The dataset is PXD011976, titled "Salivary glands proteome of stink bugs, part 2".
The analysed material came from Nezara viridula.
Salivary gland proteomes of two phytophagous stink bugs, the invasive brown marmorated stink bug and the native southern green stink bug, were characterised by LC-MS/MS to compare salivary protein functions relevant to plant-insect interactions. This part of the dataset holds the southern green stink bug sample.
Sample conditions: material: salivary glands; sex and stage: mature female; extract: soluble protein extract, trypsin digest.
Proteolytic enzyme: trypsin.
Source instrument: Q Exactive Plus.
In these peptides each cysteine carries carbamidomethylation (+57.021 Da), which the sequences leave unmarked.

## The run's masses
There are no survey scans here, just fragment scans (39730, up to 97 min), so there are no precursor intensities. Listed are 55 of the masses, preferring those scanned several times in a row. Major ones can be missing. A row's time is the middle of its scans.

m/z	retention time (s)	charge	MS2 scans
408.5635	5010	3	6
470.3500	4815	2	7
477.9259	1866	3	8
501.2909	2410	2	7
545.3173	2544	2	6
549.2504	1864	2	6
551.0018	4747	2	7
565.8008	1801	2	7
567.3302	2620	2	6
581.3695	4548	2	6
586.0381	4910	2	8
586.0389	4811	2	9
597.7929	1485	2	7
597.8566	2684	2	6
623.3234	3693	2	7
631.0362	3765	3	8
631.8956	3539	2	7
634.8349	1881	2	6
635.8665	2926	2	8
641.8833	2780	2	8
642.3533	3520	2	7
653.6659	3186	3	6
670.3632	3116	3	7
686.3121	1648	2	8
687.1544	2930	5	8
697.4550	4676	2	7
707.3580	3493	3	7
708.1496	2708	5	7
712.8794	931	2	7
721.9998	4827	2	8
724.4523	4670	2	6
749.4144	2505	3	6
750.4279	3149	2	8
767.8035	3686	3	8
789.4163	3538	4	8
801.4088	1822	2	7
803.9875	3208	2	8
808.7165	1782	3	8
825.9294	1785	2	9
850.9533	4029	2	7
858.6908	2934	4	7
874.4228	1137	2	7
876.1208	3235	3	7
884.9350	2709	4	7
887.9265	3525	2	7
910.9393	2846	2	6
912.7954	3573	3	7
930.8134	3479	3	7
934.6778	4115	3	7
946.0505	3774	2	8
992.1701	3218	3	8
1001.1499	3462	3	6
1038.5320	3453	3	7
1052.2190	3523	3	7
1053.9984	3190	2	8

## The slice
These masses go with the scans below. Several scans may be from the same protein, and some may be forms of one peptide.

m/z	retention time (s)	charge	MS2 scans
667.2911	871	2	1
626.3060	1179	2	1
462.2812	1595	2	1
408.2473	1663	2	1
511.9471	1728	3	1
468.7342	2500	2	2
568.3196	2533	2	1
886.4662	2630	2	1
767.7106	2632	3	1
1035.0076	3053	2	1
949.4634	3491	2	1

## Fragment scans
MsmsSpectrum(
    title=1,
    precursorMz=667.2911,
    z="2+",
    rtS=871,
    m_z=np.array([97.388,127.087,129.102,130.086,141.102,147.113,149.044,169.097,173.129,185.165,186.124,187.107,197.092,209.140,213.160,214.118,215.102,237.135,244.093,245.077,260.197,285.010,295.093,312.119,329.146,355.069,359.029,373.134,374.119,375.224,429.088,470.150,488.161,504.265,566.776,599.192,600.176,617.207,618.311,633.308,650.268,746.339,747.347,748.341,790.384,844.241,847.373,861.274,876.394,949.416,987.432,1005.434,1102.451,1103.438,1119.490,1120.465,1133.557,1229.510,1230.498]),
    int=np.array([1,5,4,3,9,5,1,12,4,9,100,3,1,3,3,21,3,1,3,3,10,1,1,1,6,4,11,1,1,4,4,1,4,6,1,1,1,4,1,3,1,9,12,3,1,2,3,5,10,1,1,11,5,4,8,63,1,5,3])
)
Proposed sequence: NVDEENEEDIK
Assignment confidence: 0.99
From: PCI domain-containing protein (NEZAVI_LOCUS12816, A0A9P0MVV3)
Ion assignments: 129.102 y1-H2O | 130.086 y1-NH3 | 147.113 y1 | 186.124 a2 | 187.107 internal VD-CO | 197.092 b2-NH3 | 214.118 b2 | 215.102 internal VD | 244.093 internal EN | 245.077 internal DE | 260.197 y2 | 312.119 b3-NH3 | 329.146 b3 | 373.134 internal EEN | 374.119 internal DEE | 375.224 y3 | 488.161 internal DEEN | 504.265 y4 | 633.308 y5 | 747.347 y6 | 876.394 y7 | 987.432 y8-H2O | 1005.434 y8 | 1102.451 y9-H2O | 1103.438 y9-NH3 | 1120.465 y9

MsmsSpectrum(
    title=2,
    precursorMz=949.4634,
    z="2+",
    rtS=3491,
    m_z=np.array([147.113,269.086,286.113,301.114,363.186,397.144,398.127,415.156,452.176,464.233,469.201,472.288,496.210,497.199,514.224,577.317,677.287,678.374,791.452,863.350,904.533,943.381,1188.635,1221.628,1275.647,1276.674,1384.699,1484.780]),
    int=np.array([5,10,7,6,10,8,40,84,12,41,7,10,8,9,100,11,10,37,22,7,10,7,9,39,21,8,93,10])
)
Proposed sequence: (+42.01)-SGNNVYGEMLLTITSEK
Assignment confidence: 0.99
From: Phosphatidylinositol-3-phosphatase SAC1 (NEZAVI_LOCUS3756, A0A9P0EAR4)
Ion assignments: 147.113 y1 | 286.113 internal GNN | 301.114 b3 | 363.186 y3 | 397.144 b4-H2O | 398.127 b4-NH3 | 415.156 b4 | 464.233 y4 | 496.210 b5-H2O | 497.199 b5-NH3 | 514.224 b5 | 577.317 y5 | 677.287 b6 | 791.452 y7 | 863.350 b8 | 904.533 y8 | 1221.628 y11 | 1384.699 y12

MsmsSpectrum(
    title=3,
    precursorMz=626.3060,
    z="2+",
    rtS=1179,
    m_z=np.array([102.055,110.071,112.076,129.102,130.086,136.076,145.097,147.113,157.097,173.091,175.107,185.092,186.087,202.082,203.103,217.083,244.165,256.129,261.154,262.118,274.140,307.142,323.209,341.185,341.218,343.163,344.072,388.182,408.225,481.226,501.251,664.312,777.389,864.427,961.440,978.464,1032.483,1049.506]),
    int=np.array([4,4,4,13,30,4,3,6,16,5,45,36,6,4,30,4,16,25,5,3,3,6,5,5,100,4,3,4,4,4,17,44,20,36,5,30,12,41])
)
Proposed sequence: TTANSIYCPPK
Assignment confidence: 0.99
From: PCI domain-containing protein (NEZAVI_LOCUS12816, A0A9P0MVV3)
Ion assignments: 129.102 y1-H2O | 130.086 y1-NH3 | 136.076 imm Y | 145.097 internal TA-CO | 147.113 y1 | 173.091 internal TA | 175.107 a2 | 185.092 b2-H2O | 186.087 internal AN | 202.082 internal NS | 203.103 b2 | 244.165 y2 | 256.129 b3-H2O | 274.140 b3 | 323.209 y3-H2O | 341.218 y3 | 388.182 b4 | 481.226 y8-NH3²⁺ | 501.251 y4 | 664.312 y5 | 777.389 y6 | 864.427 y7 | 961.440 y8-NH3 | 978.464 y8 | 1032.483 y9-NH3 | 1049.506 y9

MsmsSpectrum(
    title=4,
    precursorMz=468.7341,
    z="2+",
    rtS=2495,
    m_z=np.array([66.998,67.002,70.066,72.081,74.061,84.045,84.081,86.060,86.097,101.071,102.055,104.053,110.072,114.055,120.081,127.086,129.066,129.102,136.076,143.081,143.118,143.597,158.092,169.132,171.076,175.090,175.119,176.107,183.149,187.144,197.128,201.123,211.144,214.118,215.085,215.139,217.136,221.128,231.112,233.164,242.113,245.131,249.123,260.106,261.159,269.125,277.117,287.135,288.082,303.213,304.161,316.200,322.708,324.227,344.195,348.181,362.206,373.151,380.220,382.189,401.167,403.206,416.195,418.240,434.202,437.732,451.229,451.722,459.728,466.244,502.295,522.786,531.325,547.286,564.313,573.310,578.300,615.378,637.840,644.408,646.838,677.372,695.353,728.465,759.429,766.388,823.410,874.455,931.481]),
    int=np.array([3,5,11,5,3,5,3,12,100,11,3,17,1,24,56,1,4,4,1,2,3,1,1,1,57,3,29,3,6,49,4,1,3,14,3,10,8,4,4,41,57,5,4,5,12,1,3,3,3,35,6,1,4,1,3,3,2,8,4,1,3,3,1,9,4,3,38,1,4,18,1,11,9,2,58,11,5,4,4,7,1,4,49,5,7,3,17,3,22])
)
Proposed sequence: (+42.01)-AGAMLFER
Assignment confidence: 0.99
From: PCI domain-containing protein (NEZAVI_LOCUS12816, A0A9P0MVV3)
Ion assignments: 84.045 imm E-H2O | 86.060 a1 | 86.097 imm L/I | 101.071 internal GA-CO | 102.055 imm E | 104.053 imm M | 114.055 b1 | 120.081 imm F | 129.066 internal GA | 143.081 a2 | 158.092 y1-NH3 | 171.076 b2 | 175.119 y1 | 214.118 a3 | 217.136 internal ML-CO | 233.164 internal LF-CO | 242.113 b3 | 245.131 internal ML | 249.123 internal FE-CO | 260.106 internal GAM | 261.159 internal LF | 277.117 internal FE | 287.135 y2-NH3 | 304.161 y2 | 348.181 y5²⁺ | 373.151 b4 | 403.206 y7-H2O²⁺ | 434.202 y3-NH3 | 451.229 y3 | 459.728 precursor-H2O²⁺ | 547.286 y4-NH3 | 564.313 y4 | 695.353 y5 | 766.388 y6 | 823.410 y7

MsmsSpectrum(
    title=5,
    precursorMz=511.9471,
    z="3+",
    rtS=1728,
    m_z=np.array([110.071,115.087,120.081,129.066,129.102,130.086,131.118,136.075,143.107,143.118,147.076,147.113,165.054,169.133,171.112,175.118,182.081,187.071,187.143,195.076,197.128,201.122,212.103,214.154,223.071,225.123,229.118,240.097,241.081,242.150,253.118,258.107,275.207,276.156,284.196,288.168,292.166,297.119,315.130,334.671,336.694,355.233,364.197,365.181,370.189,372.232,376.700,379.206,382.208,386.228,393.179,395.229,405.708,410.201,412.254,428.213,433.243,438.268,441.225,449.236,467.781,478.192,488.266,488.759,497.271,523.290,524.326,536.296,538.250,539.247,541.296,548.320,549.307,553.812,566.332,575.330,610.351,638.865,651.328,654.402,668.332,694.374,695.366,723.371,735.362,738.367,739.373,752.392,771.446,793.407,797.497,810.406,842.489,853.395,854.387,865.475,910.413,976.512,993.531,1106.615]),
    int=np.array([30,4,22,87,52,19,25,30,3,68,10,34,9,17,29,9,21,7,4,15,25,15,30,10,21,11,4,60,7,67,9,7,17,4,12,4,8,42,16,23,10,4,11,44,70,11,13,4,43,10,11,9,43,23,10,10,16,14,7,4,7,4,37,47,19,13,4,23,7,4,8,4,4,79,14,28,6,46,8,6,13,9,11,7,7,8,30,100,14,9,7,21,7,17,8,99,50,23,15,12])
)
Proposed sequence: EQGILQLGEQYKK
Assignment confidence: 0.99
From: PCI domain-containing protein (NEZAVI_LOCUS12816, A0A9P0MVV3)
Ion assignments: 129.102 y1-H2O | 130.086 y1-NH3 | 136.075 imm Y | 143.118 internal GI-CO | 147.113 y1 | 171.112 internal GI | 187.071 internal GE | 214.154 internal LQ-CO | 240.097 b2-H2O | 241.081 b2-NH3 | 242.150 internal LQ | 258.107 b2 | 275.207 y2 | 284.196 internal GIL | 292.166 internal YK | 297.119 b3-H2O | 315.130 b3 | 355.233 internal ILQ | 376.700 y6²⁺ | 410.201 b4-H2O | 412.254 internal QGIL | 428.213 b4 | 433.243 y7²⁺ | 438.268 y3 | 478.192 internal GEQY | 488.266 y8-H2O²⁺ | 488.759 y8-NH3²⁺ | 497.271 y8²⁺ | 523.290 b5-H2O | 541.296 b5 | 548.320 y4-H2O | 549.307 y4-NH3 | 553.812 y9²⁺ | 566.332 y4 | 610.351 y10²⁺ | 638.865 y11²⁺ | 695.366 y5 | 735.362 y6-NH3 | 752.392 y6 | 865.475 y7 | 976.512 y8-NH3 | 993.531 y8 | 1106.615 y9

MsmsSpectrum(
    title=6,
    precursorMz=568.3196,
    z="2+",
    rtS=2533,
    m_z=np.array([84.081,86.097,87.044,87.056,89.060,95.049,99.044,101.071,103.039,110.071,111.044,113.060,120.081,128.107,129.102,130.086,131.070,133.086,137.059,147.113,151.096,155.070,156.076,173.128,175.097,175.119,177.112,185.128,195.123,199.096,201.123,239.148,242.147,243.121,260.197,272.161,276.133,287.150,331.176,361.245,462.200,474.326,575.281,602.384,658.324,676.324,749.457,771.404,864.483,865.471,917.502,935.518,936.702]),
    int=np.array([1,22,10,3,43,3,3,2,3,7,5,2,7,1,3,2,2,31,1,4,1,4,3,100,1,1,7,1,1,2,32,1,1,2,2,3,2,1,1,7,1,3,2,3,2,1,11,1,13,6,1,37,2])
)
Proposed sequence: SLADFQLTLK
Assignment confidence: 0.99
From: PCI domain-containing protein (NEZAVI_LOCUS12816, A0A9P0MVV3)
Ion assignments: 84.081 imm K-NH3 | 86.097 imm L/I | 101.071 imm Q | 120.081 imm F | 129.102 y1-H2O | 130.086 y1-NH3 | 147.113 y1 | 173.128 a2 | 185.128 internal LA | 201.123 b2 | 260.197 y2 | 272.161 b3 | 276.133 internal FQ | 361.245 y3 | 462.200 internal ADFQ | 474.326 y4 | 602.384 y5 | 749.457 y6 | 864.483 y7 | 917.502 y8-H2O | 935.518 y8

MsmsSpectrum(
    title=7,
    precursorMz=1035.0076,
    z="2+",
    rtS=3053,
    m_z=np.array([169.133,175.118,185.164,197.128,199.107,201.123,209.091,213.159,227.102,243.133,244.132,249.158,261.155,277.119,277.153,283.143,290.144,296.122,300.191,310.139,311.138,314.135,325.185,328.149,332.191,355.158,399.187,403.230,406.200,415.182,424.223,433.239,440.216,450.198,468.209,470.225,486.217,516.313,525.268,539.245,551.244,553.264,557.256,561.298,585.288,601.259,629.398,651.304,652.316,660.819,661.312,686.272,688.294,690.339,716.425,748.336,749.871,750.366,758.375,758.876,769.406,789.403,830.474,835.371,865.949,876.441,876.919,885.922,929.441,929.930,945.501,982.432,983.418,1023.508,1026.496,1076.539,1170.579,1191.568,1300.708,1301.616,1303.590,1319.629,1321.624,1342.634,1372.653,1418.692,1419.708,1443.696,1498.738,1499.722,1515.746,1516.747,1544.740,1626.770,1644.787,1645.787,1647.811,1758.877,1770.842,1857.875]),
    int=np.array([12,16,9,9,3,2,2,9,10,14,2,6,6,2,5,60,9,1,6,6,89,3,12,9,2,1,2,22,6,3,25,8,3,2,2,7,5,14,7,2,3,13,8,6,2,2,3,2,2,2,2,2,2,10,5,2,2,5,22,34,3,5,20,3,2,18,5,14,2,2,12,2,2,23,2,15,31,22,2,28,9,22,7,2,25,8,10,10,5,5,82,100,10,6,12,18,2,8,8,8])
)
Proposed sequence: FYIEPVQDMDNSLILDR via the M+1 peak
Assignment confidence: 0.99
From: Phosphatidylinositol-3-phosphatase SAC1 (NEZAVI_LOCUS3756, A0A9P0EAR4)
Ion assignments: 169.133 internal PV-CO | 175.118 y1 | 197.128 internal PV | 199.107 internal EP-CO | 201.123 internal SL | 209.091 internal EP-H2O | 227.102 internal EP | 243.133 internal IE | 249.158 internal YI-CO | 277.153 internal YI | 283.143 a2 | 290.144 y2 | 311.138 b2 | 325.185 internal PVQ | 403.230 y3 | 406.200 internal YIE | 424.223 b3 | 440.216 internal PVQD | 516.313 y4 | 525.268 a4 | 553.264 b4 | 629.398 y5 | 651.304 y11-H2O²⁺ | 716.425 y6 | 758.375 y13²⁺ | 758.876 y13²⁺+i | 830.474 y7 | 945.501 y8 | 1076.539 y9 | 1191.568 y10 | 1301.616 y11-H2O | 1319.629 y11 | 1418.692 y12 | 1419.708 y12+i | 1515.746 y13 | 1516.747 y13+i | 1626.770 y14-H2O | 1644.787 y14 | 1645.787 y14+i

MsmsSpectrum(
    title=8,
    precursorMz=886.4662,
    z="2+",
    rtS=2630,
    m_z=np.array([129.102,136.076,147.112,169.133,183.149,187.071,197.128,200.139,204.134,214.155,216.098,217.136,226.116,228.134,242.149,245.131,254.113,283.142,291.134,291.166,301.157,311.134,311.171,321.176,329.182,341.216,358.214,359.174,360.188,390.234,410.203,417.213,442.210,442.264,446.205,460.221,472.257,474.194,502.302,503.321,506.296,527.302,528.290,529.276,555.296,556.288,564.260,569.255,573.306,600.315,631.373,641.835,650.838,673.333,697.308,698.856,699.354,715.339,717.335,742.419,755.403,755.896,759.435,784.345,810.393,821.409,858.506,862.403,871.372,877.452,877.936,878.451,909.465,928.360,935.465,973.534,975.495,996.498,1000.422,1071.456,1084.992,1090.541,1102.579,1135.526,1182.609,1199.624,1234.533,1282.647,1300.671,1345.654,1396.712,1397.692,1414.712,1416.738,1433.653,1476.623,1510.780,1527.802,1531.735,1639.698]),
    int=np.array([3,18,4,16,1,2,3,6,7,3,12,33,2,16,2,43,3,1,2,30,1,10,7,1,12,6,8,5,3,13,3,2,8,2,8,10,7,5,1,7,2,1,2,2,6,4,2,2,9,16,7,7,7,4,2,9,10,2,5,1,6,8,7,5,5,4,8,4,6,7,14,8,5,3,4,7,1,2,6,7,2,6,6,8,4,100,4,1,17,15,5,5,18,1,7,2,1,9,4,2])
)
Proposed sequence: IMLNTPEDVQQLVSGK
Assignment confidence: 0.99
From: PCI domain-containing protein (NEZAVI_LOCUS12816, A0A9P0MVV3)
Ion assignments: 129.102 y1-H2O | 147.112 y1 | 200.139 internal LN-CO | 204.134 y2 | 214.155 internal QL-CO | 216.098 internal NT | 217.136 a2 | 228.134 internal LN | 242.149 internal QL | 245.131 b2 | 291.166 y3 | 311.171 internal LNT-H2O | 329.182 internal LNT | 341.216 internal QLV | 358.214 b3 | 359.174 internal MLN | 390.234 y4 | 460.221 internal MLNT | 472.257 b4 | 503.321 y5 | 555.296 b5-H2O | 569.255 internal PEDVQ | 573.306 b5 | 600.315 y11²⁺ | 631.373 y6 | 641.835 y12-H2O²⁺ | 650.838 y12²⁺ | 698.856 y13-H2O²⁺ | 699.354 y13-NH3²⁺ | 755.403 y14-H2O²⁺ | 755.896 y14-NH3²⁺ | 759.435 y7 | 821.409 y15-NH3²⁺ | 858.506 y8 | 877.452 precursor-H2O²⁺ | 973.534 y9 | 1102.579 y10 | 1182.609 y11-NH3 | 1199.624 y11 | 1282.647 y12-H2O | 1300.671 y12 | 1396.712 y13-H2O | 1397.692 y13-NH3 | 1414.712 y13 | 1510.780 y14-NH3 | 1527.802 y14

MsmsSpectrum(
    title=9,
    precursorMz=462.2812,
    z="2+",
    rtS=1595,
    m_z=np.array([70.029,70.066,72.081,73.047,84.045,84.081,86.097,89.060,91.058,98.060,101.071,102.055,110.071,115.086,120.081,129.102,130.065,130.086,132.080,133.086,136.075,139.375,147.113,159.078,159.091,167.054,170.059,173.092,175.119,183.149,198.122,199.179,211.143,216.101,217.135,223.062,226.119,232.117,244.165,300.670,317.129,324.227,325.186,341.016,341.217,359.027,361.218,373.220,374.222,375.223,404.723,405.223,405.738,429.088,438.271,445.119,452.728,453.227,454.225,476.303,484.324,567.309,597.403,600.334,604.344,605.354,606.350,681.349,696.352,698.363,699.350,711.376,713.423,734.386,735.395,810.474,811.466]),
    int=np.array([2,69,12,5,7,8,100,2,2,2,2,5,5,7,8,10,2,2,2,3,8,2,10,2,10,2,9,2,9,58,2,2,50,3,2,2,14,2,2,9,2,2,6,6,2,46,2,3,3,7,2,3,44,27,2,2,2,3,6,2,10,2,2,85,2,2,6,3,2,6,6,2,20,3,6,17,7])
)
Proposed sequence: LPLPQVEK
Assignment confidence: 0.98
From: PCI domain-containing protein (NEZAVI_LOCUS12816, A0A9P0MVV3)
Ion assignments: 70.066 imm P | 72.081 imm V | 84.045 imm E-H2O | 84.081 imm K-NH3 | 86.097 imm L/I | 101.071 imm Q | 102.055 imm E | 129.102 y1-H2O | 130.086 y1-NH3 | 147.113 y1 | 183.149 a2 | 198.122 internal PQ-CO | 211.143 b2 | 226.119 internal PQ | 300.670 y5²⁺ | 324.227 b3 | 325.186 internal PQV | 375.223 y3 | 405.738 y7²⁺ | 438.271 internal LPQV | 454.225 internal PQVE | 600.334 y5 | 713.423 y6 | 810.474 y7

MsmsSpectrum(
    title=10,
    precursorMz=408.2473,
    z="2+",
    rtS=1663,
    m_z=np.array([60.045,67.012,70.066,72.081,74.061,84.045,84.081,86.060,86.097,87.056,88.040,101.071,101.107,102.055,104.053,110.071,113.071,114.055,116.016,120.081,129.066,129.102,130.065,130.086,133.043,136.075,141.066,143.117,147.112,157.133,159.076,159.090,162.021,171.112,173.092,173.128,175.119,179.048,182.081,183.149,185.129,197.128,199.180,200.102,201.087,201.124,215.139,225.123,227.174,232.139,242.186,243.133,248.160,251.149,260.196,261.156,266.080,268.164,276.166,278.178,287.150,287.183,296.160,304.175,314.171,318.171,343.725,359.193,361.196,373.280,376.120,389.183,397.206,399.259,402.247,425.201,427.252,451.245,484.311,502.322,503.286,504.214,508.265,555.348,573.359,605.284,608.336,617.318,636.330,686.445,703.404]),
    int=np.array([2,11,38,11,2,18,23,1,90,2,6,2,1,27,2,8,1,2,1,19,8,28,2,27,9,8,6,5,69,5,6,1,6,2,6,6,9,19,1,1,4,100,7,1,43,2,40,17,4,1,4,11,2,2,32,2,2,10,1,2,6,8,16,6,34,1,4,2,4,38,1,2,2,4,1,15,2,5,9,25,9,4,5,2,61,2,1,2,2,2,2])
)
Proposed sequence: ELAELIK
Assignment confidence: 0.98
From: PCI domain-containing protein (NEZAVI_LOCUS12816, A0A9P0MVV3)
Ion assignments: 84.045 imm E-H2O | 84.081 imm K-NH3 | 86.097 imm L/I | 101.107 imm K | 102.055 a1 | 129.102 y1-H2O | 130.086 y1-NH3 | 147.112 y1 | 157.133 internal LA-CO | 173.092 internal AE-CO | 185.129 internal LA | 199.180 internal LI-CO | 201.087 internal AE | 215.139 a2 | 225.123 b2-H2O | 227.174 internal LI | 242.186 y2-H2O | 243.133 b2 | 260.196 y2 | 278.178 y5-H2O²⁺ | 287.183 y5²⁺ | 296.160 b3-H2O | 314.171 b3 | 343.725 y6²⁺ | 373.280 y3 | 425.201 b4-H2O | 427.252 internal LAEL | 484.311 y4-H2O | 502.322 y4 | 555.348 y5-H2O | 573.359 y5 | 686.445 y6

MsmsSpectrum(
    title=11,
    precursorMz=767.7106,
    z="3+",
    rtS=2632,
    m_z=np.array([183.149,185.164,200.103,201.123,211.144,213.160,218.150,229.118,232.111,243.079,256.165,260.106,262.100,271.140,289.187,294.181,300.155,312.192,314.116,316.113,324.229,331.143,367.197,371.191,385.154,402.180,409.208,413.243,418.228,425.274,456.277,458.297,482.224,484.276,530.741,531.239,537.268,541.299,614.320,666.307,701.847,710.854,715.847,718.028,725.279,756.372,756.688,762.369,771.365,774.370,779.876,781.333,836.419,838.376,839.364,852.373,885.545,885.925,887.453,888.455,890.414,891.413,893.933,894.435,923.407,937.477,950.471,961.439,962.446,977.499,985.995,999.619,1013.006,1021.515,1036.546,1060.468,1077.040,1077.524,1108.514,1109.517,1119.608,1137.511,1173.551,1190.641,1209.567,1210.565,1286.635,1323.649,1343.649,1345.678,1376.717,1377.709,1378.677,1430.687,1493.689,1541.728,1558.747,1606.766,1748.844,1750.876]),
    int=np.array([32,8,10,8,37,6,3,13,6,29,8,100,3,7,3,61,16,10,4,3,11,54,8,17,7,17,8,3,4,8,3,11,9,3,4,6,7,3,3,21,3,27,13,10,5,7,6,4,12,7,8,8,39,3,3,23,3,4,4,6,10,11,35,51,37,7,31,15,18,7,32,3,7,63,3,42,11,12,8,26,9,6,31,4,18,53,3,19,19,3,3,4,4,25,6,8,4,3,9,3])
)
Proposed sequence: MQAALDLQSGILHAADEQDFK
Assignment confidence: 0.99
From: PCI domain-containing protein (NEZAVI_LOCUS12816, A0A9P0MVV3)
Ion assignments: 200.103 internal QA | 201.123 internal LD-CO | 229.118 internal LD | 232.111 a2 | 243.079 b2-NH3 | 256.165 internal AAL | 260.106 b2 | 271.140 internal QAA | 294.181 y2 | 300.155 internal ALD | 314.116 b3-NH3 | 316.113 internal ADE | 331.143 b3 | 371.191 internal AALD | 385.154 b4-NH3 | 402.180 b4 | 409.208 y3 | 530.741 y9²⁺ | 537.268 y4 | 666.307 y5 | 715.847 y13²⁺ | 771.365 y14-NH3²⁺ | 779.876 y14²⁺ | 781.333 y6 | 836.419 y15²⁺ | 852.373 y7 | 893.933 y16²⁺ | 894.435 y16²⁺+i | 923.407 y8 | 950.471 y17²⁺ | 985.995 y18²⁺ | 1013.006 y19-NH3²⁺ | 1021.515 y19²⁺ | 1060.468 y9 | 1173.551 y10 | 1286.635 y11 | 1343.649 y12 | 1430.687 y13 | 1541.728 y14-NH3 | 1558.747 y14
Apparently also in the isolation window: LPITFAEDLDEAAK, 2+, precursor 766.90. Ions: 211.144 b2 | 218.150 y2 | 289.187 y3 | 324.229 b3 | 418.228 y4 | 425.274 b4 | 887.453 b8 | 890.414 y8 | 1108.514 y10 | 1209.567 y11

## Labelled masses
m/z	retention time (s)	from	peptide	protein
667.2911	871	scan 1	NVDEENEEDIK	PCI domain-containing protein (A0A9P0MVV3)
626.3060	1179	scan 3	TTANSIYCPPK	PCI domain-containing protein (A0A9P0MVV3)
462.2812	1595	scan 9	LPLPQVEK	PCI domain-containing protein (A0A9P0MVV3)
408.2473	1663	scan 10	ELAELIK	PCI domain-containing protein (A0A9P0MVV3)
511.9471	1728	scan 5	EQGILQLGEQYKK	PCI domain-containing protein (A0A9P0MVV3)
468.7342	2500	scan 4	(+42.01)-AGAMLFER	PCI domain-containing protein (A0A9P0MVV3)
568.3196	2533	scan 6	SLADFQLTLK	PCI domain-containing protein (A0A9P0MVV3)
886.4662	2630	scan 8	IMLNTPEDVQQLVSGK	PCI domain-containing protein (A0A9P0MVV3)
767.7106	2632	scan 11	MQAALDLQSGILHAADEQDFK	PCI domain-containing protein (A0A9P0MVV3)
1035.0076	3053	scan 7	FYIEPVQDMDNSLILDR via the M+1 peak	Phosphatidylinositol-3-phosphatase SAC1 (A0A9P0EAR4)
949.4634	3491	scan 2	(+42.01)-SGNNVYGEMLLTITSEK	Phosphatidylinositol-3-phosphatase SAC1 (A0A9P0EAR4)

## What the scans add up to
- Scans 1, 3, 4, 5, 6, 8, 9, 10 and 11: 9 peptides of PCI domain-containing protein (NEZAVI_LOCUS12816, A0A9P0MVV3). These scans cover residues 2-9, 28-38, 41-53, 59-65, 189-220, 253-268, 292-301 and 350-357 of its 416 residues.
- Scans 2 and 7: 2 peptides of Phosphatidylinositol-3-phosphatase SAC1 (NEZAVI_LOCUS3756, A0A9P0EAR4). These scans cover residues 2-35 of its 596 residues.